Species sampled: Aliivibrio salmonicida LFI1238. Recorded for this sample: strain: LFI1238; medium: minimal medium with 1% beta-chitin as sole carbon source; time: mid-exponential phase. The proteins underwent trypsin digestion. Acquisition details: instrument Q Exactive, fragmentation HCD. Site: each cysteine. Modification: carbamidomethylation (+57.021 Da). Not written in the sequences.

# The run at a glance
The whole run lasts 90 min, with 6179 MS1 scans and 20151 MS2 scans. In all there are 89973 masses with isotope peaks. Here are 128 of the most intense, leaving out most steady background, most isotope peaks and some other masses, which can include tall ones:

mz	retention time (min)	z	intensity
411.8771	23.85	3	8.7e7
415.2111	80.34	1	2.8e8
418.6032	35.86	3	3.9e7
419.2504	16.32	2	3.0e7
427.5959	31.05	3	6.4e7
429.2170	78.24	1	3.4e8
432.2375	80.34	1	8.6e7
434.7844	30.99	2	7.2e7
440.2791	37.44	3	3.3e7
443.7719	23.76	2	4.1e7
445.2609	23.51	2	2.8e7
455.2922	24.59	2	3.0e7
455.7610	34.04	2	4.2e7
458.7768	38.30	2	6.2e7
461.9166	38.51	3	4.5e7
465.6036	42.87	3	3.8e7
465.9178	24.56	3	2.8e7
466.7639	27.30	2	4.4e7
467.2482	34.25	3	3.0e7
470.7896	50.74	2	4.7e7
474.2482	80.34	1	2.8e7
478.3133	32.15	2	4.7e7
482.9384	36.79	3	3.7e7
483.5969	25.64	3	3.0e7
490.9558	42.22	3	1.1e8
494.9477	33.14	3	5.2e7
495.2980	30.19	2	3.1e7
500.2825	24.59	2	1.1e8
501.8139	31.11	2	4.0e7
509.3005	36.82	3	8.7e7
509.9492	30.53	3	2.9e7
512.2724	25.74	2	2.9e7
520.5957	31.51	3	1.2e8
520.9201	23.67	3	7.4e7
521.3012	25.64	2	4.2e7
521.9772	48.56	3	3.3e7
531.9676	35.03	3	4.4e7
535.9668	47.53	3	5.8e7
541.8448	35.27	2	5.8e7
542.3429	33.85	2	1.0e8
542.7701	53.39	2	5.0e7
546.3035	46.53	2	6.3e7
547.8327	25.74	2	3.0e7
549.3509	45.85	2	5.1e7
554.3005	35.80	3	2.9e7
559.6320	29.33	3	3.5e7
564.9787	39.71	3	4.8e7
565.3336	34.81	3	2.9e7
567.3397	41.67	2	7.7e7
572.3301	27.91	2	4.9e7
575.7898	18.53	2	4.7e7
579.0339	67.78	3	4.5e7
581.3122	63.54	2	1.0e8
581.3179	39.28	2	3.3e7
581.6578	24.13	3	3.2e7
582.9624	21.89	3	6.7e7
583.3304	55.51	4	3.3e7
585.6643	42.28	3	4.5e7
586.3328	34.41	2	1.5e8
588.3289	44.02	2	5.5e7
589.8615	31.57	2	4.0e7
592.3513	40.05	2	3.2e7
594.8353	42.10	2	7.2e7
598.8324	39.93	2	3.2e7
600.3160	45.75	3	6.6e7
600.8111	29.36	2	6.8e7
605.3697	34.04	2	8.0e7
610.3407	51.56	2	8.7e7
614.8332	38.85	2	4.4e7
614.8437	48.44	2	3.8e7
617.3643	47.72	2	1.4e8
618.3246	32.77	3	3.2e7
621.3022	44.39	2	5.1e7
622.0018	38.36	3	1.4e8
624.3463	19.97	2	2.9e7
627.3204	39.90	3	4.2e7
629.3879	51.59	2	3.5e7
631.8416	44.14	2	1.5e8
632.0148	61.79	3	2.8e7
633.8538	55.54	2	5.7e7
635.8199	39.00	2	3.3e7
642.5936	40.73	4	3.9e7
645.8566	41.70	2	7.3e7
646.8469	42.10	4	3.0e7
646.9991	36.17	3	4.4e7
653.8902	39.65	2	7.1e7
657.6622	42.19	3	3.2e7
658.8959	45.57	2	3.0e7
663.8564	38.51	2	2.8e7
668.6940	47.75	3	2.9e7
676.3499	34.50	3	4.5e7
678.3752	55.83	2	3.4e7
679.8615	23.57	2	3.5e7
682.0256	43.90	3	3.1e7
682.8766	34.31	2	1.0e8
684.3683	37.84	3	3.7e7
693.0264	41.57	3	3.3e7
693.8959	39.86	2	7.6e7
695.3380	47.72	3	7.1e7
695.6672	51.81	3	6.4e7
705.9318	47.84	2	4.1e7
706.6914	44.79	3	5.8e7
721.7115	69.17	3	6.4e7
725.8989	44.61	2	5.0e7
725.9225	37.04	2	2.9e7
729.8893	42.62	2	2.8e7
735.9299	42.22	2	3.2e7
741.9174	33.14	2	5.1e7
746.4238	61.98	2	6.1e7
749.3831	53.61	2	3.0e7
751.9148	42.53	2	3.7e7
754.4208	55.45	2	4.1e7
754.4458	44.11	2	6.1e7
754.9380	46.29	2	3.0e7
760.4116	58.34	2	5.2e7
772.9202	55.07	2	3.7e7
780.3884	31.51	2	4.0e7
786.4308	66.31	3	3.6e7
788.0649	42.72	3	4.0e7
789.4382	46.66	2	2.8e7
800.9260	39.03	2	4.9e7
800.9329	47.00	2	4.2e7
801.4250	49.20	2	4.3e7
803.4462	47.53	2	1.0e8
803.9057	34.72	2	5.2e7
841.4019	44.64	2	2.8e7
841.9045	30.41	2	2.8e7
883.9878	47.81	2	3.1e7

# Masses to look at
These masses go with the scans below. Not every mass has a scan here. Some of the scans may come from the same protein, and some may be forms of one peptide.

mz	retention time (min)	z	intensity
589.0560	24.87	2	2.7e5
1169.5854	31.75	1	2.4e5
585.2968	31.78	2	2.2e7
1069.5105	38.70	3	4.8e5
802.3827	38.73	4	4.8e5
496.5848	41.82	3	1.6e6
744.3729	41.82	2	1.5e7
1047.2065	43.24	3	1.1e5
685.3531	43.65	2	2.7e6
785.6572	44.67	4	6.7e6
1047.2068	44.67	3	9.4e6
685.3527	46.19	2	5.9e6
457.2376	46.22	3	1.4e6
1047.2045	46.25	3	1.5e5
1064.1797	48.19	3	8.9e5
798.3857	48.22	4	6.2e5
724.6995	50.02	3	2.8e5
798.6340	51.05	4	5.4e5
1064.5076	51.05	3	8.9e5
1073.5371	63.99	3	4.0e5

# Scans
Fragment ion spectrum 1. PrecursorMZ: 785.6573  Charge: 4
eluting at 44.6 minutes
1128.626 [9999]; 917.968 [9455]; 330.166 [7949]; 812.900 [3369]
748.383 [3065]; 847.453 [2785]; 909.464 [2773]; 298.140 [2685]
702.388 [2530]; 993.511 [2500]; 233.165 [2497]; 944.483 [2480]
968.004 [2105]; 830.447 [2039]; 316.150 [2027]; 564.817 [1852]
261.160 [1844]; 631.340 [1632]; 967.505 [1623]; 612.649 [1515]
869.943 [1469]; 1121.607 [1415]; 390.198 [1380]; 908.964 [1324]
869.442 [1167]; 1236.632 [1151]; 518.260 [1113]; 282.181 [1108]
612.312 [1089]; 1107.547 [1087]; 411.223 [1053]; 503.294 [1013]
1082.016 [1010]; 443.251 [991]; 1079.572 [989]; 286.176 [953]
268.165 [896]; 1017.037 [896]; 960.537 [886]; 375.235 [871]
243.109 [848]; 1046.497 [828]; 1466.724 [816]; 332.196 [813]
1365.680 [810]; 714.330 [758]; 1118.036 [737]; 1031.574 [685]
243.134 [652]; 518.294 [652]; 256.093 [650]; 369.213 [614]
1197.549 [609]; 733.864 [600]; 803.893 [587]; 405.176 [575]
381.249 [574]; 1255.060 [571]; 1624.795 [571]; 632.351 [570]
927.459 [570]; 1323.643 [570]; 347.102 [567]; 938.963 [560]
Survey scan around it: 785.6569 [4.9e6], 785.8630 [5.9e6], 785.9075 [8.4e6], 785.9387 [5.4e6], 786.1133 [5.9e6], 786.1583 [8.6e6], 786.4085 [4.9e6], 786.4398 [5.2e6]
What each peak is: [(375.235, "y(3) +SIR"), (503.294, "y(4) +Q"), (830.447, "y(7) +QAQ"), (993.511, "y(8) +Y"), (1121.607, "y(9) +K"), (1236.632, "y(10) +D"), (1365.680, "y(11) +E"), (1466.724, "y(12) +T"), (733.864, "y(12)^2"), (1624.795, "y(14) +GT"), (812.900, "y(14)^2"), (869.442, "y(15)^2 +L"), (917.968, "y(16)^2 +P"), (612.312, "y(16)^3"), (967.505, "y(17)^2 +V"), (1017.037, "y(18)^2 +V"), (261.160, "b(2) +IF"), (332.196, "b(3) +A"), (518.260, "b(5) +AD"), (631.340, "b(6) +I"), (702.388, "b(7) +A"), (944.483, "b(9) +NQ"), (1107.547, "b(10) +Y"), (803.893, "y(14)-H2O^2"), (908.964, "y(16)-H2O^2"), (927.459, "b(9)-NH3"), (233.165, "a(2)"), (243.109, "NQ internal"), (268.165, "PLG internal"), (369.213, "PLGT internal"), (405.176, "FAAD internal"), (612.649, "y(16)^3 isotope"), (869.943, "y(15)^2 isotope"), (909.464, "y(16)-H2O^2 isotope"), (968.004, "y(17)^2 isotope")]
Suggested sequence: IFAADIANQYVVPLGTTEDKYQAQQSIR
Conf.: 0.99
Looks chimeric with: SLELPAIVGTNDITK (2+), giving b(3) 330.166, b(4) 443.251, y(7) 748.383, y(8) 847.453, y(9) 960.537, y(10) 1031.574, y(11) 1128.626

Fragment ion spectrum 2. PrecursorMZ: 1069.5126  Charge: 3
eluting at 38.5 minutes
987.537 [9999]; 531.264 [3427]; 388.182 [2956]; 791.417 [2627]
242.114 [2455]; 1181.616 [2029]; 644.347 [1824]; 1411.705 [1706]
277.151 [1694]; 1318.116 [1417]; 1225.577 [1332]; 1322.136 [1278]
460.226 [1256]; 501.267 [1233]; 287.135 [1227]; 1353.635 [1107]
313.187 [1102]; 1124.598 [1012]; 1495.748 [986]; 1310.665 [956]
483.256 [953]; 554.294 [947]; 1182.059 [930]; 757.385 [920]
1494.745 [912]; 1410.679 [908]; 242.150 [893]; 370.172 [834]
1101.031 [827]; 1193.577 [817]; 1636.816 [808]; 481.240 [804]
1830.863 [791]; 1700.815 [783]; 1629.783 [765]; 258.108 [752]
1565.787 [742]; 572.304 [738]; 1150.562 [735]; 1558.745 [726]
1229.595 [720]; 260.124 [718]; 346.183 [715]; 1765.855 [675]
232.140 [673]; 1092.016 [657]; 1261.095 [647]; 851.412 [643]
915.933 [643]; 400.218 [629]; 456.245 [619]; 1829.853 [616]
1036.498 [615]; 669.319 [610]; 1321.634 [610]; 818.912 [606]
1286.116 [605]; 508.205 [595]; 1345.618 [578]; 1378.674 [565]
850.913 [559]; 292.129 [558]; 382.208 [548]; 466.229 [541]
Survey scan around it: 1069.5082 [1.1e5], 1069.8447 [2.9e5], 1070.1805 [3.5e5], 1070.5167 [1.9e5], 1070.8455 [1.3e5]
What each peak is: [(232.140, "y(2) +GR"), (346.183, "y(3) +N"), (460.226, "y(4) +N"), (531.264, "y(5) +A"), (644.347, "y(6) +I"), (791.417, "y(7) +F"), (987.537, "y(9) +PV"), (1124.598, "y(10) +H"), (1181.616, "y(11) +G"), (1310.665, "y(12) +E"), (1411.705, "y(13) +T"), (1558.745, "y(14) +M(+15.99)"), (1629.783, "y(15) +A"), (1700.815, "y(16) +A"), (850.913, "y(16)^2"), (1829.853, "y(17) +E"), (1036.498, "y(19)^2 +EI"), (1182.059, "y(21)^2 +YQ"), (1225.577, "y(22)^2 +S"), (1261.095, "y(23)^2 +A"), (1318.116, "y(24)^2 +N"), (1353.635, "y(25)^2 +A"), (260.124, "b(3) +TSA"), (388.182, "b(4) +Q"), (501.267, "b(5) +L"), (572.304, "b(6) +A"), (757.385, "b(8) +NA"), (1494.745, "y(14)-CH4SO"), (1565.787, "y(15)-CH4SO"), (1636.816, "y(16)-CH4SO"), (818.912, "y(16)-CH4SO^2"), (1765.855, "y(17)-CH4SO"), (1092.016, "y(20)-NH3^2"), (1193.577, "y(22)-CH4SO^2"), (1286.116, "y(24)-CH4SO^2"), (1321.634, "y(25)-CH4SO^2"), (242.114, "b(3)-H2O"), (370.172, "b(4)-H2O"), (483.256, "b(5)-H2O"), (554.294, "b(6)-H2O"), (669.319, "b(7)-NH3"), (242.150, "QL internal"), (258.108, "QE internal"), (287.135, "SAQ internal"), (292.129, "YQ internal"), (313.187, "AQL internal"), (400.218, "SAQL internal"), (508.205, "SYQE internal"), (851.412, "y(16)^2 isotope"), (1322.136, "y(25)-CH4SO^2 isotope"), (1495.748, "y(14)-CH4SO isotope"), (1830.863, "y(17) isotope")]
Suggested sequence: TSAQLANASYQEIEAAM(+15.99)TEGHPVFIANNGR
Conf.: 0.99

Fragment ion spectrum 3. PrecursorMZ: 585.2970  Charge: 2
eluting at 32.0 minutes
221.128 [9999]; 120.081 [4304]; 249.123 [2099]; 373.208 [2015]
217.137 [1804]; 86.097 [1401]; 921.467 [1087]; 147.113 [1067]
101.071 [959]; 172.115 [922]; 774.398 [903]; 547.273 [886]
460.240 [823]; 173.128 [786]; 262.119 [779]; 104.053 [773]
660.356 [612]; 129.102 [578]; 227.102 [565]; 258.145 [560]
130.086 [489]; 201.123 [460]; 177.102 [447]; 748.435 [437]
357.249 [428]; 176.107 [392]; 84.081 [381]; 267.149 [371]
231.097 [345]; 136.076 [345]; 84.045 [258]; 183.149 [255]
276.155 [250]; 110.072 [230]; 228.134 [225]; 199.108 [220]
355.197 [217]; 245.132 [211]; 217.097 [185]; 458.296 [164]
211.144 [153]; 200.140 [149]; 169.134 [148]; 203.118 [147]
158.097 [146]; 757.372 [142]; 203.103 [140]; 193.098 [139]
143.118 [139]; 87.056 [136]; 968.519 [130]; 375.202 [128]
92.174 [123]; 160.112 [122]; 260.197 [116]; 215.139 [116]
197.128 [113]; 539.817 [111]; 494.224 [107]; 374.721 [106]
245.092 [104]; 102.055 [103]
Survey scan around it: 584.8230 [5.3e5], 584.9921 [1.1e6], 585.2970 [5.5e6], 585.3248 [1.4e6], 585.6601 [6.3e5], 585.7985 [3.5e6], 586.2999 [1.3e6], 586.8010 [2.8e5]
What each peak is: [(147.113, "y(1) +K"), (276.155, "y(2) +E"), (373.208, "y(3) +P"), (460.240, "y(4) +S"), (547.273, "y(5) +S"), (660.356, "y(6) +L"), (774.398, "y(7) +N"), (921.467, "y(8) +F"), (249.123, "b(2) +TF"), (129.102, "y(1)-H2O"), (130.086, "y(1)-NH3"), (258.145, "y(2)-H2O"), (355.197, "y(3)-H2O"), (757.372, "y(7)-NH3"), (221.128, "a(2)"), (173.128, "LS-CO internal"), (199.108, "PE-CO internal"), (200.140, "NL-CO internal"), (201.123, "LS internal"), (227.102, "PE internal"), (228.134, "NL internal"), (262.119, "FN internal"), (375.202, "FNL internal"), (84.045, "imm. E-H2O"), (84.081, "imm. K-NH3"), (86.097, "imm. L/I"), (87.056, "imm. N"), (102.055, "imm. E"), (120.081, "imm. F")]
Suggested sequence: TFFNLSSPEK
Conf.: 0.99

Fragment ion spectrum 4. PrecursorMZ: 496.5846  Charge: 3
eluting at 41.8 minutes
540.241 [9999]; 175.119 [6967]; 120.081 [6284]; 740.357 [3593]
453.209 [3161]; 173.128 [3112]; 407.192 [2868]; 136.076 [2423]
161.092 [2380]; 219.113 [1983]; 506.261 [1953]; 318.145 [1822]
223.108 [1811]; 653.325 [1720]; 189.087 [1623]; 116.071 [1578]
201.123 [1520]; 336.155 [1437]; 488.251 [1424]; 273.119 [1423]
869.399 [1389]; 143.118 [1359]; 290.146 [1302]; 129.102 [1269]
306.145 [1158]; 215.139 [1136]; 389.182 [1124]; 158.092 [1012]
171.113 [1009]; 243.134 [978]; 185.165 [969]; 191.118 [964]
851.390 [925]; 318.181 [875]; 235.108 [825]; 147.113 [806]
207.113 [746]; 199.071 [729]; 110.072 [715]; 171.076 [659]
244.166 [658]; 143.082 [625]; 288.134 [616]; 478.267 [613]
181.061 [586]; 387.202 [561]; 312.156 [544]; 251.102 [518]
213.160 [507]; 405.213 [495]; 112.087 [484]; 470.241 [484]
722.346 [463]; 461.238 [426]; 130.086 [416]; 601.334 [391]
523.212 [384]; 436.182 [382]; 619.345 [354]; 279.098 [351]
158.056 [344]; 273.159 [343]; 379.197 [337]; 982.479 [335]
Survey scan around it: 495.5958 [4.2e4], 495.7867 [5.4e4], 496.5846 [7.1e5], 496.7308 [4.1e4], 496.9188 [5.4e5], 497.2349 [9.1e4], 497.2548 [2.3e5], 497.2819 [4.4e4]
What each peak is: [(175.119, "y(1) +R"), (290.146, "y(2) +D"), (453.209, "y(3) +Y"), (540.241, "y(4) +S"), (653.325, "y(5) +L"), (740.357, "y(6) +S"), (869.399, "y(7) +E"), (982.479, "y(8) +I"), (189.087, "b(2) +TS"), (336.155, "b(3) +F"), (407.192, "b(4) +A"), (506.261, "b(5) +V"), (619.345, "b(6) +I"), (158.092, "y(1)-NH3"), (273.119, "y(2)-NH3"), (436.182, "y(3)-NH3"), (523.212, "y(4)-NH3"), (722.346, "y(6)-H2O"), (851.390, "y(7)-H2O"), (171.076, "b(2)-H2O"), (318.145, "b(3)-H2O"), (389.182, "b(4)-H2O"), (488.251, "b(5)-H2O"), (601.334, "b(6)-H2O"), (161.092, "a(2)"), (379.197, "a(4)"), (478.267, "a(5)"), (143.118, "AV-CO internal"), (171.113, "AV internal"), (173.128, "SL-CO internal"), (185.165, "VI-CO internal"), (191.118, "FA-CO internal"), (201.123, "SL internal"), (207.113, "SF-CO internal"), (213.160, "VI internal"), (215.139, "IE-CO internal"), (219.113, "FA internal"), (223.108, "SY-CO internal"), (235.108, "SF internal"), (243.134, "IE internal"), (251.102, "SY internal"), (279.098, "YD internal"), (288.134, "SFA-H2O internal"), (306.145, "SFA internal"), (318.181, "FAV internal"), (405.213, "SFAV internal"), (112.087, "imm. R-NH3"), (120.081, "imm. F"), (136.076, "imm. Y")]
Suggested sequence: TSFAVIESLSYDR
Conf.: 0.99

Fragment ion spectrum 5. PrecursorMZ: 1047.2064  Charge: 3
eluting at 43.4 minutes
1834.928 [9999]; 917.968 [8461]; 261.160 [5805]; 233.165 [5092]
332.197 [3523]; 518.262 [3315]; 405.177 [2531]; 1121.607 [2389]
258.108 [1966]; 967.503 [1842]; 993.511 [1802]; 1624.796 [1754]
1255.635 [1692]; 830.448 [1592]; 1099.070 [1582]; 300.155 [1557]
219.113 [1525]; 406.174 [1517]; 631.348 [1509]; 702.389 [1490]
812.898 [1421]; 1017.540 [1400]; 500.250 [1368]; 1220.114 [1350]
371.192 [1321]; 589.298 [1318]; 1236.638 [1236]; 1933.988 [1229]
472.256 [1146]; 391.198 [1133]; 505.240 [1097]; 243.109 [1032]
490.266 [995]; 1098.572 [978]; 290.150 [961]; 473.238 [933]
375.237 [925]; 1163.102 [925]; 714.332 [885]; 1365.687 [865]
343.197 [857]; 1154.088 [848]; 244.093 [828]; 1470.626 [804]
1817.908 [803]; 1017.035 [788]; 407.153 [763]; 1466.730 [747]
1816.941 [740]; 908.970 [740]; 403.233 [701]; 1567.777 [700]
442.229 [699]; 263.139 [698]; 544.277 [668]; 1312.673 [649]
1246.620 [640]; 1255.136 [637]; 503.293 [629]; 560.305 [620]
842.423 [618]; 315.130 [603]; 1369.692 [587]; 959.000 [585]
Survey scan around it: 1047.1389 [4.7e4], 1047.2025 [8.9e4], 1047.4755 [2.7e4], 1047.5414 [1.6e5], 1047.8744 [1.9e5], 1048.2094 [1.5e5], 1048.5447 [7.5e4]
Same neutral mass as scan 1, at another charge. The peaks in common include scan 1's y(10), y(11), y(12), y(14), y(14)^2, y(16)^2, y(17)^2 and y(18)^2.
What each peak is: [(375.237, "y(3) +SIR"), (503.293, "y(4) +Q"), (830.448, "y(7) +QAQ"), (993.511, "y(8) +Y"), (1121.607, "y(9) +K"), (1236.638, "y(10) +D"), (1365.687, "y(11) +E"), (1466.730, "y(12) +T"), (1567.777, "y(13) +T"), (1624.796, "y(14) +G"), (812.898, "y(14)^2"), (1834.928, "y(16) +PL"), (917.968, "y(16)^2"), (1933.988, "y(17) +V"), (967.503, "y(17)^2"), (1017.035, "y(18)^2 +V"), (1098.572, "y(19)^2 +Y"), (261.160, "b(2) +IF"), (332.197, "b(3) +A"), (403.233, "b(4) +A"), (518.262, "b(5) +D"), (631.348, "b(6) +I"), (702.389, "b(7) +A"), (1255.136, "b(23)^2"), (1817.908, "y(16)-NH3"), (908.970, "y(16)-H2O^2"), (959.000, "y(17)-NH3^2"), (1154.088, "y(20)-NH3^2"), (500.250, "b(5)-H2O"), (1246.620, "b(23)-NH3^2"), (233.165, "a(2)"), (490.266, "a(5)"), (219.113, "FA internal"), (243.109, "NQ internal"), (258.108, "AAD internal"), (263.139, "YV internal"), (290.150, "FAA internal"), (300.155, "ADI internal"), (371.192, "AADI internal"), (391.198, "QYV internal"), (405.177, "FAAD internal"), (406.174, "NQY internal"), (505.240, "NQYV internal"), (1017.540, "y(18)^2 isotope"), (1099.070, "y(19)^2 isotope"), (1255.635, "b(23)^2 isotope")]
Suggested sequence: IFAADIANQYVVPLGTTEDKYQAQQSIR
Conf.: 0.99

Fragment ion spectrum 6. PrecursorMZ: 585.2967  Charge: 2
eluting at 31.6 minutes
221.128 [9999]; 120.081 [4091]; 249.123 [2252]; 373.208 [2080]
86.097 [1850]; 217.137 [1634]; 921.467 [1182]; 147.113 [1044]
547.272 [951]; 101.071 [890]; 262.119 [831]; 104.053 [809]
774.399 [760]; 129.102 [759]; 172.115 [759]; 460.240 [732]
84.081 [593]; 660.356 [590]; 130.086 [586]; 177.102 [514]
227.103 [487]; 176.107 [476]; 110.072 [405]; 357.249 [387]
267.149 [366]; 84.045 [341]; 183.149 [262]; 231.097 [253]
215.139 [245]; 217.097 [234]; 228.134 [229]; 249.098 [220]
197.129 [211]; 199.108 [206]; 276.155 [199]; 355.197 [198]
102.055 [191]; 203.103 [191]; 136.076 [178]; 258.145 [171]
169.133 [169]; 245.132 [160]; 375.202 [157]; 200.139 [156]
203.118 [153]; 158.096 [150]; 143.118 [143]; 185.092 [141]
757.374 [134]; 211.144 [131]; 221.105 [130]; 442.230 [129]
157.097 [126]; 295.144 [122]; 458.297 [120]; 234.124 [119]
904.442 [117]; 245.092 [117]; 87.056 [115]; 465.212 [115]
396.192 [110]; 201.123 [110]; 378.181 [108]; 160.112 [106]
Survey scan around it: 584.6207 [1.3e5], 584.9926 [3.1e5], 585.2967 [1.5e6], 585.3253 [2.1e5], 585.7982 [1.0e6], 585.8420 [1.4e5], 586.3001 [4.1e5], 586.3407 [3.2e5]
Same precursor as scan 3 and at about the same time. The peaks in common include scan 3's y(1), y(2), y(3), y(4), y(5), y(6), y(7) and y(8).
What each peak is: [(147.113, "y(1) +K"), (276.155, "y(2) +E"), (373.208, "y(3) +P"), (460.240, "y(4) +S"), (547.272, "y(5) +S"), (660.356, "y(6) +L"), (774.399, "y(7) +N"), (921.467, "y(8) +F"), (249.123, "b(2) +TF"), (396.192, "b(3) +F"), (129.102, "y(1)-H2O"), (130.086, "y(1)-NH3"), (258.145, "y(2)-H2O"), (355.197, "y(3)-H2O"), (442.230, "y(4)-H2O"), (757.374, "y(7)-NH3"), (904.442, "y(8)-NH3"), (378.181, "b(3)-H2O"), (221.128, "a(2)"), (157.097, "SP-CO internal"), (185.092, "SP internal"), (199.108, "PE-CO internal"), (200.139, "NL-CO internal"), (201.123, "LS internal"), (227.103, "PE internal"), (228.134, "NL internal"), (234.124, "FN-CO internal"), (262.119, "FN internal"), (267.149, "FF-CO internal"), (295.144, "FF internal"), (375.202, "FNL internal"), (84.045, "imm. E-H2O"), (84.081, "imm. K-NH3"), (86.097, "imm. L/I"), (87.056, "imm. N"), (102.055, "imm. E"), (120.081, "imm. F")]
Suggested sequence: TFFNLSSPEK
Conf.: 0.99

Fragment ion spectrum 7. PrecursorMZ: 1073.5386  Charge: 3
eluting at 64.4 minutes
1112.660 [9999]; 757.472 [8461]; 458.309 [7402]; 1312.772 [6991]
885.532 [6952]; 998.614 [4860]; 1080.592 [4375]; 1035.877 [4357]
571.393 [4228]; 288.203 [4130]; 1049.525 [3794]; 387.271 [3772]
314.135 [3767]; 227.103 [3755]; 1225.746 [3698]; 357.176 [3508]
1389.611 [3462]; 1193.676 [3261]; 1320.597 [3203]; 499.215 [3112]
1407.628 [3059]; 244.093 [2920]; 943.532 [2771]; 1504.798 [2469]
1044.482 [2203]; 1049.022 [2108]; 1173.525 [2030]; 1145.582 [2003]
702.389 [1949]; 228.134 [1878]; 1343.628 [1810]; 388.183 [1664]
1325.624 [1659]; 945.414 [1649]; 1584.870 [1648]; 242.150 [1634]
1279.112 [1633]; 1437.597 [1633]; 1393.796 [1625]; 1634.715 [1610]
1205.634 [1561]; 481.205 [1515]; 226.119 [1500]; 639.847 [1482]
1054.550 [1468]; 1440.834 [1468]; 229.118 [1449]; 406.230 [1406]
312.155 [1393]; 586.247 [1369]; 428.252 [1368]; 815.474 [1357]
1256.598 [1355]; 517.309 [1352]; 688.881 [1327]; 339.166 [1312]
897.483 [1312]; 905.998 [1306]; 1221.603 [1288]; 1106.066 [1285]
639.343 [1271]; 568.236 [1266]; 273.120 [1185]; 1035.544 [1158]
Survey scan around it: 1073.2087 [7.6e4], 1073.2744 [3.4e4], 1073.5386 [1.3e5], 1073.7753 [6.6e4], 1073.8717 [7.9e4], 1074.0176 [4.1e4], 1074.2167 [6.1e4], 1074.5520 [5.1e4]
What each peak is: [(288.203, "y(2) +LR"), (387.271, "y(3) +V"), (458.309, "y(4) +A"), (571.393, "y(5) +I"), (757.472, "y(6) +W"), (885.532, "y(7) +Q"), (998.614, "y(8) +L"), (1112.660, "y(9) +N"), (1225.746, "y(10) +L"), (1312.772, "y(11) +S"), (1440.834, "y(12) +Q"), (905.998, "y(16)^2"), (1205.634, "y(21)^2"), (945.414, "b(8)"), (1044.482, "b(9) +V"), (1173.525, "b(10) +E"), (1320.597, "b(11) +F"), (1407.628, "b(12) +S"), (897.483, "y(16)-NH3^2"), (1256.598, "b(11)-CH4SO"), (1343.628, "b(12)-CH4SO"), (1389.611, "b(12)-H2O"), (227.103, "PE internal"), (228.134, "LN internal"), (229.118, "LD internal"), (242.150, "LQ internal"), (273.120, "SGQ internal"), (314.135, "SPE internal"), (428.252, "SLNL internal"), (481.205, "DHVE internal"), (499.215, "PESGQ internal"), (586.247, "PESGQS internal")]
Suggested sequence: IGFDM(+15.99)LDHVEFSPESGQSLNLQWIAVLR at M+1
Conf.: 0.99

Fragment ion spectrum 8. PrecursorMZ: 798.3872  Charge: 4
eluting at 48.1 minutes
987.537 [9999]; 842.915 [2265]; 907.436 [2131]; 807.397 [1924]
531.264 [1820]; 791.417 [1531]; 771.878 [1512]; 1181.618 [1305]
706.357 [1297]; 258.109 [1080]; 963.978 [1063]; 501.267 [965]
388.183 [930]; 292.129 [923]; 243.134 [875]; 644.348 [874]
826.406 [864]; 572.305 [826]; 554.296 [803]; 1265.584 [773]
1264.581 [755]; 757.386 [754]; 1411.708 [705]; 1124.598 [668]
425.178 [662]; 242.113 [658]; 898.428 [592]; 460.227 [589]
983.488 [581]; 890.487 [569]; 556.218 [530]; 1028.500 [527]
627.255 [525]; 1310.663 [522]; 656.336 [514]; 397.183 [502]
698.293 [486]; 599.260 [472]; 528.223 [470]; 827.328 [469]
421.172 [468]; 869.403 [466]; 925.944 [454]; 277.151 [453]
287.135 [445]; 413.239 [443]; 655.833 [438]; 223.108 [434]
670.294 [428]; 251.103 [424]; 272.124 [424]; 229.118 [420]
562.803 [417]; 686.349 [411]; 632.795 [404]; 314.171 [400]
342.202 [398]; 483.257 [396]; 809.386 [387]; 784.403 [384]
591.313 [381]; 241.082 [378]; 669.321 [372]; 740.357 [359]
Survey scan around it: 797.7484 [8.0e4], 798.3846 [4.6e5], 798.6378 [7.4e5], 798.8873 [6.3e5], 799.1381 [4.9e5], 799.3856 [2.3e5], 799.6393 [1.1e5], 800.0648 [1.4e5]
Compared with scan 2, this peptide measures about 16.00 Da lighter. Recurring here: scan 2's y(5), y(6), y(7), y(9), y(10), y(11), y(12) and y(13). Shifted by that mass, divided by the ion's charge: scan 2's y(16)^2 to 842.915, y(19)^2 to 1028.500.
What each peak is: [(460.227, "y(4)"), (531.264, "y(5) +A"), (644.348, "y(6) +I"), (791.417, "y(7) +F"), (890.487, "y(8) +V"), (987.537, "y(9) +P"), (1124.598, "y(10) +H"), (562.803, "y(10)^2"), (1181.618, "y(11) +G"), (591.313, "y(11)^2"), (1310.663, "y(12) +E"), (655.833, "y(12)^2"), (1411.708, "y(13) +T"), (706.357, "y(13)^2"), (771.878, "y(14)^2 +M"), (807.397, "y(15)^2 +A"), (842.915, "y(16)^2 +A"), (907.436, "y(17)^2 +E"), (963.978, "y(18)^2 +I"), (1028.500, "y(19)^2 +E"), (388.183, "b(4)"), (501.267, "b(5) +L"), (572.305, "b(6) +A"), (686.349, "b(7) +N"), (757.386, "b(8) +A"), (1264.581, "b(12)"), (898.428, "y(17)-H2O^2"), (242.113, "b(3)-H2O"), (483.257, "b(5)-H2O"), (554.296, "b(6)-H2O"), (669.321, "b(7)-NH3"), (740.357, "b(8)-NH3"), (826.406, "b(9)-H2O"), (1265.584, "b(24)-NH3^2"), (223.108, "SY-CO internal"), (243.134, "EI internal"), (251.103, "SY internal"), (258.109, "QE internal"), (272.124, "EAA internal"), (287.135, "SAQ internal"), (292.129, "YQ internal"), (314.171, "IEA internal"), (421.172, "YQE internal"), (425.178, "TEGH internal"), (656.336, "y(12)^2 isotope")]
Suggested sequence: TSAQLANASYQEIEAAMTEGHPVFIANNGR
Conf.: 0.99

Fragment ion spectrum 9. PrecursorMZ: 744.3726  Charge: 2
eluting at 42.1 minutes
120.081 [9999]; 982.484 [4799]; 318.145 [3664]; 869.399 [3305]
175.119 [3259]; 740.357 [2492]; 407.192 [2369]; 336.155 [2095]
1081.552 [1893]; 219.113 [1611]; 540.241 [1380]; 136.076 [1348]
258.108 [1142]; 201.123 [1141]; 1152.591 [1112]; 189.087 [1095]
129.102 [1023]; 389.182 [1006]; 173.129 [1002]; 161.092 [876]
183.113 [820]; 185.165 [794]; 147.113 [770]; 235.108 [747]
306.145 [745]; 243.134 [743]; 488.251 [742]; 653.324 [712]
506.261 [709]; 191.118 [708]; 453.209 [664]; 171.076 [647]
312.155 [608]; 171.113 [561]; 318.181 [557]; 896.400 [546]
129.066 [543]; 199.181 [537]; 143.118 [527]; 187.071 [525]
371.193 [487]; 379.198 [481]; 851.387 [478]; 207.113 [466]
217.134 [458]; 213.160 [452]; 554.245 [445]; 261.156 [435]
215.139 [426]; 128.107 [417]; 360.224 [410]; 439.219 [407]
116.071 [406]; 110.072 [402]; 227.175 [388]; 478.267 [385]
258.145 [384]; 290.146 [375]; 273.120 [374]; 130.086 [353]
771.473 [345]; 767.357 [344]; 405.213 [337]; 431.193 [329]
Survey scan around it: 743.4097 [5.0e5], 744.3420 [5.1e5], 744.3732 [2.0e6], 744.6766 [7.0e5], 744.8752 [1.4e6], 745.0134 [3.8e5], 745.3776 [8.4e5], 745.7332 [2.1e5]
Same neutral mass as scan 4, in a different charge state and at about the same time. Recurring here: that scan's y(1), y(2), y(3), y(4), y(5), y(6), y(7) and y(8).
What each peak is: [(175.119, "y(1) +R"), (290.146, "y(2) +D"), (453.209, "y(3) +Y"), (540.241, "y(4) +S"), (653.324, "y(5) +L"), (740.357, "y(6) +S"), (869.399, "y(7) +E"), (982.484, "y(8) +I"), (1081.552, "y(9) +V"), (1152.591, "y(10) +A"), (189.087, "b(2) +TS"), (336.155, "b(3) +F"), (407.192, "b(4) +A"), (506.261, "b(5) +V"), (273.120, "y(2)-NH3"), (851.387, "y(7)-H2O"), (171.076, "b(2)-H2O"), (318.145, "b(3)-H2O"), (389.182, "b(4)-H2O"), (488.251, "b(5)-H2O"), (161.092, "a(2)"), (379.198, "a(4)"), (478.267, "a(5)"), (143.118, "AV-CO internal"), (171.113, "AV internal"), (173.129, "SL-CO internal"), (183.113, "SL-H2O internal"), (185.165, "VI-CO internal"), (191.118, "FA-CO internal"), (201.123, "SL internal"), (207.113, "SF-CO internal"), (213.160, "VI internal"), (215.139, "IE-CO internal"), (219.113, "FA internal"), (235.108, "SF internal"), (243.134, "IE internal"), (306.145, "SFA internal"), (318.181, "FAV internal"), (405.213, "SFAV internal"), (120.081, "imm. F"), (136.076, "imm. Y")]
Suggested sequence: TSFAVIESLSYDR
Conf.: 0.99

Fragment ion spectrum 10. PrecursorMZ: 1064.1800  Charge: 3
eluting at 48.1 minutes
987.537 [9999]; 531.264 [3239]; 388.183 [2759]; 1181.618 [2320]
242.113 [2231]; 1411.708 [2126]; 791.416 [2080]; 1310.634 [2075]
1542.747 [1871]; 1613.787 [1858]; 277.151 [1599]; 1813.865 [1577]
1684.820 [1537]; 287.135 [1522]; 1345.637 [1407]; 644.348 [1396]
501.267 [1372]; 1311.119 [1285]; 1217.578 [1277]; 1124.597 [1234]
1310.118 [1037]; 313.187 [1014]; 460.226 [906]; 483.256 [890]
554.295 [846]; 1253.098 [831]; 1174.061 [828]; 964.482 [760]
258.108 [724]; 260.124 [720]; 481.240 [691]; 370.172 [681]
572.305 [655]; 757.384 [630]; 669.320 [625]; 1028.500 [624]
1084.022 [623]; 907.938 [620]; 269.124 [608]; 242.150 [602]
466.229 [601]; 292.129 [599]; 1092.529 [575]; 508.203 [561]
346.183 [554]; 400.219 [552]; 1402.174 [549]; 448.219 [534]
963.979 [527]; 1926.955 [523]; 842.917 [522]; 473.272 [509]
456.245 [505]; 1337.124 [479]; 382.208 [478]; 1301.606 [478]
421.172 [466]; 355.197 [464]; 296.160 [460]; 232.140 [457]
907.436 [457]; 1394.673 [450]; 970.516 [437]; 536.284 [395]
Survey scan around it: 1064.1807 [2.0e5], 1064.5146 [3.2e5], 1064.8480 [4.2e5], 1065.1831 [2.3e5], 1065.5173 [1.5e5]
Same neutral mass as scan 8, at another charge and at about the same time. Shared peaks include that scan's y(9), y(10), y(11), y(13), y(16)^2, y(17)^2, y(18)^2 and y(19)^2.
What each peak is: [(232.140, "y(2) +GR"), (346.183, "y(3) +N"), (460.226, "y(4) +N"), (531.264, "y(5) +A"), (644.348, "y(6) +I"), (791.416, "y(7) +F"), (987.537, "y(9) +PV"), (1124.597, "y(10) +H"), (1181.618, "y(11) +G"), (1411.708, "y(13) +TE"), (1542.747, "y(14) +M"), (1613.787, "y(15) +A"), (1684.820, "y(16) +A"), (842.917, "y(16)^2"), (1813.865, "y(17) +E"), (907.436, "y(17)^2"), (1926.955, "y(18) +I"), (963.979, "y(18)^2"), (1028.500, "y(19)^2 +E"), (1092.529, "y(20)^2 +Q"), (1174.061, "y(21)^2 +Y"), (1217.578, "y(22)^2 +S"), (1253.098, "y(23)^2 +A"), (1310.118, "y(24)^2 +N"), (1345.637, "y(25)^2 +A"), (1402.174, "y(26)^2 +L"), (260.124, "b(3) +TSA"), (388.183, "b(4) +Q"), (501.267, "b(5) +L"), (572.305, "b(6) +A"), (757.384, "b(8) +NA"), (970.516, "y(9)-NH3"), (1394.673, "y(13)-NH3"), (1084.022, "y(20)-NH3^2"), (1301.606, "y(24)-NH3^2"), (1337.124, "y(25)-NH3^2"), (242.113, "b(3)-H2O"), (370.172, "b(4)-H2O"), (483.256, "b(5)-H2O"), (554.295, "b(6)-H2O"), (669.320, "b(7)-NH3"), (473.272, "a(5)"), (242.150, "QL internal"), (258.108, "QE internal"), (269.124, "SAQ-H2O internal"), (287.135, "SAQ internal"), (292.129, "YQ internal"), (313.187, "AQL internal"), (400.219, "SAQL internal"), (421.172, "YQE internal"), (508.203, "SYQE internal"), (907.938, "y(17)^2 isotope"), (964.482, "y(18)^2 isotope")]
Suggested sequence: TSAQLANASYQEIEAAMTEGHPVFIANNGR
Conf.: 0.99

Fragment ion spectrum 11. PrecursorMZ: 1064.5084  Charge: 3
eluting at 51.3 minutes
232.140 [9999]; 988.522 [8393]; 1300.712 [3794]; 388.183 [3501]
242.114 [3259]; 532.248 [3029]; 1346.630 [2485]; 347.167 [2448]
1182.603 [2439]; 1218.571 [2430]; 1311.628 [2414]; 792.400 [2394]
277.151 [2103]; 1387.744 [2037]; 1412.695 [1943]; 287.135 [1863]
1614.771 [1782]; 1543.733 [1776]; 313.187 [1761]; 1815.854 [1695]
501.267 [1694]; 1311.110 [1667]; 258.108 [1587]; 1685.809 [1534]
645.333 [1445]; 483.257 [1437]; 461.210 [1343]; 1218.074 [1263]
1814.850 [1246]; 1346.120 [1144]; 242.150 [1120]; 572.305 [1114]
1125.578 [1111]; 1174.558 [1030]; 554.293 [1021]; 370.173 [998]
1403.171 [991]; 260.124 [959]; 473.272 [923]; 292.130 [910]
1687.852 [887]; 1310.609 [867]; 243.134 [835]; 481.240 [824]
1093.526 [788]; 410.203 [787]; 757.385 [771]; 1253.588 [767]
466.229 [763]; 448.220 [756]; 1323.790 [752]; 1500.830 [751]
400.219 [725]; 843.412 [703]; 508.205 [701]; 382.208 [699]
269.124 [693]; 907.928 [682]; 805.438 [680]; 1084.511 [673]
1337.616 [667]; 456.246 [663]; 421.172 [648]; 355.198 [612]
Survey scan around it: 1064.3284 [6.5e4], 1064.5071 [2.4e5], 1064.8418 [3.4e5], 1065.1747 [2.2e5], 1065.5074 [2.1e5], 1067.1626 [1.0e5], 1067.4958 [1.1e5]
Compared with scan 8, the neutral mass is about 0.98 Da heavier. Recurring here: that scan's b(4), b(5), b(6) and b(8). Shifted by that mass: scan 8's y(4) to 461.210, y(5) to 532.248, y(6) to 645.333, y(7) to 792.400, y(9) to 988.522.
What each peak is: [(232.140, "y(2) +GR"), (347.167, "y(3) +N(+0.98)"), (461.210, "y(4) +N"), (532.248, "y(5) +A"), (645.333, "y(6) +I"), (792.400, "y(7) +F"), (988.522, "y(9) +PV"), (1125.578, "y(10) +H"), (1182.603, "y(11) +G"), (1412.695, "y(13) +TE"), (1543.733, "y(14) +M"), (1614.771, "y(15) +A"), (1685.809, "y(16) +A"), (843.412, "y(16)^2"), (1814.850, "y(17) +E"), (907.928, "y(17)^2"), (1174.558, "y(21)^2"), (1218.074, "y(22)^2 +S"), (1253.588, "y(23)^2 +A"), (1310.609, "y(24)^2 +N"), (1346.120, "y(25)^2 +A"), (260.124, "b(3) +TSA"), (388.183, "b(4) +Q"), (501.267, "b(5) +L"), (572.305, "b(6) +A"), (757.385, "b(8) +NA"), (1084.511, "y(20)-NH3^2"), (1337.616, "y(25)-NH3^2"), (242.114, "b(3)-H2O"), (370.173, "b(4)-H2O"), (483.257, "b(5)-H2O"), (554.293, "b(6)-H2O"), (473.272, "a(5)"), (242.150, "QL internal"), (243.134, "EI internal"), (258.108, "QE internal"), (269.124, "SAQ-H2O internal"), (287.135, "SAQ internal"), (292.130, "YQ internal"), (313.187, "AQL internal"), (400.219, "SAQL internal"), (421.172, "YQE internal"), (508.205, "SYQE internal"), (1218.571, "y(22)^2 isotope"), (1311.110, "y(24)^2 isotope"), (1346.630, "y(25)^2 isotope"), (1815.854, "y(17) isotope")]
Suggested sequence: TSAQLANASYQEIEAAMTEGHPVFIANN(+0.98)GR
Conf.: 0.99

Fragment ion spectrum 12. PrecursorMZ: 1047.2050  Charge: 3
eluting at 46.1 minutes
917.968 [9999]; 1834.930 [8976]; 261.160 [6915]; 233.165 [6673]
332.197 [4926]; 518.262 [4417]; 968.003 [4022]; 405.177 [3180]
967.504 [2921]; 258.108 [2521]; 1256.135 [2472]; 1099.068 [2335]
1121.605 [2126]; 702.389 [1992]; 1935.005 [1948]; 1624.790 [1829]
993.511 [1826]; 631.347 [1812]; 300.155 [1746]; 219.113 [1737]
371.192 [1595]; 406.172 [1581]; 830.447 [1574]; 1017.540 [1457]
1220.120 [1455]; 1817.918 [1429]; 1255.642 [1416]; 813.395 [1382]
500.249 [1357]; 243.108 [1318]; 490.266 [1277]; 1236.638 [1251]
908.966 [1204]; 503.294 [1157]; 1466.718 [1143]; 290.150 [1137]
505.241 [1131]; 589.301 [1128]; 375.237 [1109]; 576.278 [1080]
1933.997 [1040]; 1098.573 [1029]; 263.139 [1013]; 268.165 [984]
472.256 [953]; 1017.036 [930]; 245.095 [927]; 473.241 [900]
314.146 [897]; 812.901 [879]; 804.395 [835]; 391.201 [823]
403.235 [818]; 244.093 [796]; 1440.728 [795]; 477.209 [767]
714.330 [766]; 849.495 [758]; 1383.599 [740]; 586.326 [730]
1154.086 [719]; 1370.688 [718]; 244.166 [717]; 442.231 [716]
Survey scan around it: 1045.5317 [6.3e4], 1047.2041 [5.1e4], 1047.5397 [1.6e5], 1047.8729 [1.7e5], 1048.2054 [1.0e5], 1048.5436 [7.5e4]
The same precursor as scan 5, but 3 min later. The peaks in common include that scan's y(14), y(14)^2, y(16), y(16)^2, y(17), y(17)^2, y(18)^2 and y(19)^2.
What each peak is: [(375.237, "y(3) +SIR"), (503.294, "y(4) +Q"), (830.447, "y(7) +QAQ"), (993.511, "y(8) +Y"), (1121.605, "y(9) +K"), (1236.638, "y(10) +D"), (1466.718, "y(12) +TE"), (1624.790, "y(14) +GT"), (812.901, "y(14)^2"), (1834.930, "y(16) +PL"), (917.968, "y(16)^2"), (1933.997, "y(17) +V"), (967.504, "y(17)^2"), (1017.036, "y(18)^2 +V"), (1098.573, "y(19)^2 +Y"), (261.160, "b(2) +IF"), (332.197, "b(3) +A"), (403.235, "b(4) +A"), (518.262, "b(5) +D"), (631.347, "b(6) +I"), (702.389, "b(7) +A"), (804.395, "y(14)-NH3^2"), (1817.918, "y(16)-NH3"), (908.966, "y(16)-H2O^2"), (1154.086, "y(20)-NH3^2"), (500.249, "b(5)-H2O"), (233.165, "a(2)"), (490.266, "a(5)"), (219.113, "FA internal"), (243.108, "NQ internal"), (258.108, "AAD internal"), (263.139, "YV internal"), (268.165, "PLG internal"), (290.150, "FAA internal"), (300.155, "ADI internal"), (314.146, "ANQ internal"), (371.192, "AADI internal"), (391.201, "QYV internal"), (405.177, "FAAD internal"), (406.172, "NQY internal"), (477.209, "ANQY internal"), (505.241, "NQYV internal"), (968.003, "y(17)^2 isotope"), (1017.540, "y(18)^2 isotope"), (1099.068, "y(19)^2 isotope"), (1935.005, "y(17) isotope")]
Suggested sequence: IFAADIANQYVVPLGTTEDKYQAQQSIR
Conf.: 0.99

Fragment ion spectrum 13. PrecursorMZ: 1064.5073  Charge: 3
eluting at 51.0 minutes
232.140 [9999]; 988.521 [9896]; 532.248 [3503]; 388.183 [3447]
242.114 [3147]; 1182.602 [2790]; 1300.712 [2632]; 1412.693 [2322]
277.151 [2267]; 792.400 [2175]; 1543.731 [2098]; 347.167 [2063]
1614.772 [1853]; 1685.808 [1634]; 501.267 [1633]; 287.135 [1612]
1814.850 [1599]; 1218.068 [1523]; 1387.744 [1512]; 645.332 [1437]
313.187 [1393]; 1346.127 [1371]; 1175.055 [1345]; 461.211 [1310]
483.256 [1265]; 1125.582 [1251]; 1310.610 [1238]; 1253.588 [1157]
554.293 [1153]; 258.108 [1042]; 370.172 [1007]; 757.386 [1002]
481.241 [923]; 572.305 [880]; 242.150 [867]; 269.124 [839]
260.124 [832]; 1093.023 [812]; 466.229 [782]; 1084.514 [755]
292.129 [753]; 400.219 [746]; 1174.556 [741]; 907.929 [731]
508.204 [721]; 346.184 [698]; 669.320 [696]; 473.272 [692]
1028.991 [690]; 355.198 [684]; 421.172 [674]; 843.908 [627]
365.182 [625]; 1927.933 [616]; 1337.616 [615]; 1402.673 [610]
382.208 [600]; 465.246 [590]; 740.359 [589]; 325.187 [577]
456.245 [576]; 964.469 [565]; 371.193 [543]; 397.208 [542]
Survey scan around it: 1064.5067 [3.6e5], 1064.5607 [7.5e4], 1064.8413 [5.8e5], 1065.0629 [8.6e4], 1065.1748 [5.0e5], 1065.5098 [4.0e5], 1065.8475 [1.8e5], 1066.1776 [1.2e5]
Same precursor as scan 11 and at about the same time. Shared peaks include that scan's y(16), y(17), y(17)^2, y(21)^2, y(22)^2, y(23)^2, y(24)^2 and y(25)^2.
What each peak is: [(232.140, "y(2) +GR"), (347.167, "y(3) +N(+0.98)"), (461.211, "y(4) +N"), (532.248, "y(5) +A"), (645.332, "y(6) +I"), (792.400, "y(7) +F"), (988.521, "y(9) +PV"), (1125.582, "y(10) +H"), (1182.602, "y(11) +G"), (1412.693, "y(13) +TE"), (1543.731, "y(14) +M"), (1614.772, "y(15) +A"), (1685.808, "y(16) +A"), (1814.850, "y(17) +E"), (907.929, "y(17)^2"), (1927.933, "y(18) +I"), (964.469, "y(18)^2"), (1028.991, "y(19)^2 +E"), (1093.023, "y(20)^2 +Q"), (1174.556, "y(21)^2 +Y"), (1218.068, "y(22)^2 +S"), (1253.588, "y(23)^2 +A"), (1310.610, "y(24)^2 +N"), (1346.127, "y(25)^2 +A"), (1402.673, "y(26)^2 +L"), (260.124, "b(3) +TSA"), (388.183, "b(4) +Q"), (501.267, "b(5) +L"), (572.305, "b(6) +A"), (757.386, "b(8) +NA"), (1084.514, "y(20)-NH3^2"), (1337.616, "y(25)-NH3^2"), (242.114, "b(3)-H2O"), (370.172, "b(4)-H2O"), (483.256, "b(5)-H2O"), (554.293, "b(6)-H2O"), (669.320, "b(7)-NH3"), (740.359, "b(8)-NH3"), (473.272, "a(5)"), (242.150, "QL internal"), (258.108, "QE internal"), (269.124, "SAQ-H2O internal"), (287.135, "SAQ internal"), (292.129, "YQ internal"), (313.187, "AQL internal"), (371.193, "QEI internal"), (400.219, "SAQL internal"), (421.172, "YQE internal"), (508.204, "SYQE internal"), (1175.055, "y(21)^2 isotope")]
Suggested sequence: TSAQLANASYQEIEAAMTEGHPVFIANN(+0.98)GR
Conf.: 0.98

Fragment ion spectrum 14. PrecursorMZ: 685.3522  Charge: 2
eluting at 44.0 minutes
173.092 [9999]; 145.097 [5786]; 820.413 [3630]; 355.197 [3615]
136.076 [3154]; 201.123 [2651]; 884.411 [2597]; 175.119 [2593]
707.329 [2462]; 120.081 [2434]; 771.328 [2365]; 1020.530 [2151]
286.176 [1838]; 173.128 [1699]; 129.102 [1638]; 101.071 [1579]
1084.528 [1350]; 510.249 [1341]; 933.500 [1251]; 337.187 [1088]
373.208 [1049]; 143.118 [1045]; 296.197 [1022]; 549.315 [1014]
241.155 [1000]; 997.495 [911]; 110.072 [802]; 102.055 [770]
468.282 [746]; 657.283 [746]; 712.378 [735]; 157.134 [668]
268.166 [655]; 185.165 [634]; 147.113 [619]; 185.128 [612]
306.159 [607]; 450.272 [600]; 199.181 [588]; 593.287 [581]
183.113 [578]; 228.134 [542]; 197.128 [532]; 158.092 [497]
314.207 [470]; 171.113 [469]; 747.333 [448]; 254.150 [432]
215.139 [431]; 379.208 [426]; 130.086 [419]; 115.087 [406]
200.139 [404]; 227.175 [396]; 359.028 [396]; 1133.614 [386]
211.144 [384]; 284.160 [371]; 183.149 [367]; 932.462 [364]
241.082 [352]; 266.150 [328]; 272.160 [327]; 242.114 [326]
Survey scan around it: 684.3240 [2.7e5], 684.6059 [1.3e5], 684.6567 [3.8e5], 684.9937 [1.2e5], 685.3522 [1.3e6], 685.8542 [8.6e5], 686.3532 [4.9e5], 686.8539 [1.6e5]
What each peak is: [(175.119, "y(1) +R"), (306.159, "y(2) +M"), (510.249, "y(4) +GF"), (657.283, "y(5) +M(+15.99)"), (771.328, "y(6) +N"), (884.411, "y(7) +L"), (997.495, "y(8) +I"), (1084.528, "y(9) +S"), (173.092, "b(2) +TA"), (286.176, "b(3) +L"), (373.208, "b(4) +S"), (158.092, "y(1)-NH3"), (593.287, "y(5)-CH4SO"), (707.329, "y(6)-CH4SO"), (820.413, "y(7)-CH4SO"), (933.500, "y(8)-CH4SO"), (1020.530, "y(9)-CH4SO"), (1133.614, "y(10)-CH4SO"), (268.166, "b(3)-H2O"), (355.197, "b(4)-H2O"), (468.282, "b(5)-H2O"), (145.097, "a(2)"), (157.134, "AL-CO internal"), (173.128, "LS-CO internal"), (183.113, "LS-H2O internal"), (185.128, "AL internal"), (199.181, "IL-CO internal"), (200.139, "LN-CO internal"), (201.123, "LS internal"), (227.175, "IL internal"), (228.134, "LN internal"), (254.150, "ALS-H2O internal"), (272.160, "ALS internal"), (296.197, "LSI-H2O internal"), (314.207, "LSI internal"), (120.081, "imm. F")]
Suggested sequence: TALSILNM(+15.99)GFMR
Conf.: 0.99
Looks chimeric with: M(+15.99)DKDQLIEEGYYGIFGR (3+), giving y(3) 379.208, y(5) 549.315, y(6) 712.378, b(6) 747.333, y(8) 932.462

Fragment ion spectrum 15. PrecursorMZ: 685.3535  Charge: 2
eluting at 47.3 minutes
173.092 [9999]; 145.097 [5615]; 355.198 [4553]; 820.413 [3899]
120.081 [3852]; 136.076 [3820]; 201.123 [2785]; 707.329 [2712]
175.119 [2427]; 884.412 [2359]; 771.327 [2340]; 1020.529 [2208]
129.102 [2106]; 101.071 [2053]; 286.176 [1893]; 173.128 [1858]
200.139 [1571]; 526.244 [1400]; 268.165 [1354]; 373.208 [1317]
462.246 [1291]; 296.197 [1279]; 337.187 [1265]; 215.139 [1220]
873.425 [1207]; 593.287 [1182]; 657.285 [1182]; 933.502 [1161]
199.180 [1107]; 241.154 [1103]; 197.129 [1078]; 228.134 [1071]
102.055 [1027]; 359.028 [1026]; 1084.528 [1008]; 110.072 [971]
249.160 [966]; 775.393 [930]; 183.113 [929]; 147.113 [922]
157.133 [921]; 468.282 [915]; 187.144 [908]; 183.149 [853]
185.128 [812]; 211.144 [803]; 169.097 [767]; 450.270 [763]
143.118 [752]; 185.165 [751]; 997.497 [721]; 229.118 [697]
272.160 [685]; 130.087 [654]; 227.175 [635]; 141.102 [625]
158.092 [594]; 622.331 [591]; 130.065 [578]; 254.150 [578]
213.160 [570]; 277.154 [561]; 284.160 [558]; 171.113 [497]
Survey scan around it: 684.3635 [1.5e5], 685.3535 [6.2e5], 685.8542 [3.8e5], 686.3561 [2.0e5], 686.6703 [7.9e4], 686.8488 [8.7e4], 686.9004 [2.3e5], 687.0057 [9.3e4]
The same precursor as scan 14, but 3 min later. A modification may sit on another residue here, which would move the fragments between the two sites. Recurring here: that scan's b(3), b(4), y(1), y(5), y(6), y(7), y(8) and y(9).
What each peak is: [(175.119, "y(1) +R"), (526.244, "y(4) +GFM(+15.99)"), (657.285, "y(5) +M"), (771.327, "y(6) +N"), (884.412, "y(7) +L"), (997.497, "y(8) +I"), (1084.528, "y(9) +S"), (173.092, "b(2) +TA"), (286.176, "b(3) +L"), (373.208, "b(4) +S"), (158.092, "y(1)-NH3"), (462.246, "y(4)-CH4SO"), (593.287, "y(5)-CH4SO"), (707.329, "y(6)-CH4SO"), (820.413, "y(7)-CH4SO"), (933.502, "y(8)-CH4SO"), (1020.529, "y(9)-CH4SO"), (268.165, "b(3)-H2O"), (355.198, "b(4)-H2O"), (468.282, "b(5)-H2O"), (145.097, "a(2)"), (157.133, "AL-CO internal"), (173.128, "LS-CO internal"), (183.113, "LS-H2O internal"), (185.128, "AL internal"), (199.180, "IL-CO internal"), (200.139, "LN-CO internal"), (201.123, "LS internal"), (227.175, "IL internal"), (228.134, "LN internal"), (254.150, "ALS-H2O internal"), (272.160, "ALS internal"), (120.081, "imm. F")]
Suggested sequence: TALSILNMGFM(+15.99)R
Conf.: 0.95

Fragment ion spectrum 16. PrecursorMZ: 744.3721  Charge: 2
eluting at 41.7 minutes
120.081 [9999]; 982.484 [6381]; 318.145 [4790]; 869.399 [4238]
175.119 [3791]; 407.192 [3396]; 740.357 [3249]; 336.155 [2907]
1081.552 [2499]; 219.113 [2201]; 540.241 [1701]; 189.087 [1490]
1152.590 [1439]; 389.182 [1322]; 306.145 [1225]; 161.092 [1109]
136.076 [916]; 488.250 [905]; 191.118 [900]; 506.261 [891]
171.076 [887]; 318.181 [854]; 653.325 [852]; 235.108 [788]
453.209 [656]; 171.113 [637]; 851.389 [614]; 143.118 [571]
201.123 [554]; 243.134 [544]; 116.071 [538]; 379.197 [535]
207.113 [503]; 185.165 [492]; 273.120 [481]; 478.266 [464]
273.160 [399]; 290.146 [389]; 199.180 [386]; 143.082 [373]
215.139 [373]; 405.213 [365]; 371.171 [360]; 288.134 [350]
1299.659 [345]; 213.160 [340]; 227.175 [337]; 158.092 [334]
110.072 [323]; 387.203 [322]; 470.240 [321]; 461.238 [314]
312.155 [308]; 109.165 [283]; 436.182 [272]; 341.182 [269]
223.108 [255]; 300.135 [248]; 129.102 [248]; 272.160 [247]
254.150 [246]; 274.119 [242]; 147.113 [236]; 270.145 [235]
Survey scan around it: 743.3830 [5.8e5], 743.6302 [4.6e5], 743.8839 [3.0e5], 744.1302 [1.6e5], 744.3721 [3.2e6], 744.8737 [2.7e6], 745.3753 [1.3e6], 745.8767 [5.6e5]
Same precursor as scan 9 and at about the same time. The peaks in common include scan 9's y(3), y(4), y(5), y(6), y(7), y(8), y(9) and y(10).
What each peak is: [(175.119, "y(1) +R"), (290.146, "y(2) +D"), (453.209, "y(3) +Y"), (540.241, "y(4) +S"), (653.325, "y(5) +L"), (740.357, "y(6) +S"), (869.399, "y(7) +E"), (982.484, "y(8) +I"), (1081.552, "y(9) +V"), (1152.590, "y(10) +A"), (1299.659, "y(11) +F"), (189.087, "b(2) +TS"), (336.155, "b(3) +F"), (407.192, "b(4) +A"), (506.261, "b(5) +V"), (158.092, "y(1)-NH3"), (273.120, "y(2)-NH3"), (436.182, "y(3)-NH3"), (851.389, "y(7)-H2O"), (171.076, "b(2)-H2O"), (318.145, "b(3)-H2O"), (389.182, "b(4)-H2O"), (488.250, "b(5)-H2O"), (161.092, "a(2)"), (379.197, "a(4)"), (478.266, "a(5)"), (143.118, "AV-CO internal"), (171.113, "AV internal"), (185.165, "VI-CO internal"), (191.118, "FA-CO internal"), (201.123, "SL internal"), (207.113, "SF-CO internal"), (213.160, "VI internal"), (215.139, "IE-CO internal"), (219.113, "FA internal"), (235.108, "SF internal"), (243.134, "IE internal"), (288.134, "SFA-H2O internal"), (306.145, "SFA internal"), (318.181, "FAV internal"), (405.213, "SFAV internal"), (120.081, "imm. F"), (136.076, "imm. Y")]
Suggested sequence: TSFAVIESLSYDR
Conf.: 0.99

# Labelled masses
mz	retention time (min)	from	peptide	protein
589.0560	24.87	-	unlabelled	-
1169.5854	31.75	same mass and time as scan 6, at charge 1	TFFNLSSPEK	bibC
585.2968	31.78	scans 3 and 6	TFFNLSSPEK	bibC
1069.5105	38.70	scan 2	TSAQLANASYQEIEAAM(+15.99)TEGHPVFIANNGR	bibC
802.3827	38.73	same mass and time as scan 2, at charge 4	TSAQLANASYQEIEAAM(+15.99)TEGHPVFIANNGR	bibC
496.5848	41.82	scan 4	TSFAVIESLSYDR	bibC
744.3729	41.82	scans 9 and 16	TSFAVIESLSYDR	bibC
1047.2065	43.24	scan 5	IFAADIANQYVVPLGTTEDKYQAQQSIR	bibC
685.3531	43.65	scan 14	TALSILNM(+15.99)GFMR	bibC
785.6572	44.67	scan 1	IFAADIANQYVVPLGTTEDKYQAQQSIR	bibC
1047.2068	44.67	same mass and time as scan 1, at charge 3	IFAADIANQYVVPLGTTEDKYQAQQSIR	bibC
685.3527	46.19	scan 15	TALSILNMGFM(+15.99)R	bibC
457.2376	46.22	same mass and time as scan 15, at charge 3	TALSILNMGFM(+15.99)R	bibC
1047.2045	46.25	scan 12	IFAADIANQYVVPLGTTEDKYQAQQSIR	bibC
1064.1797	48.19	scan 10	TSAQLANASYQEIEAAMTEGHPVFIANNGR	bibC
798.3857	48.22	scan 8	TSAQLANASYQEIEAAMTEGHPVFIANNGR	bibC
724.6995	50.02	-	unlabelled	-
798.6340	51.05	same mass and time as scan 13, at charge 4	TSAQLANASYQEIEAAMTEGHPVFIANN(+0.98)GR	bibC
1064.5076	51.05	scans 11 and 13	TSAQLANASYQEIEAAMTEGHPVFIANN(+0.98)GR	bibC
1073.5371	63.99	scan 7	IGFDM(+15.99)LDHVEFSPESGQSLNLQWIAVLR at M+1	bibC

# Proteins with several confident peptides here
- Scans 1, 2, 3, 4, 5, 6, 7, 8, 9, 10, 11, 12, 13, 14, 15 and 16: 6 peptides of Bisucaberin biosynthesis protein C (bibC, B6EP94). These scans cover residues 346-403, 406-418, 463-500 and 505-516 of its 819 residues.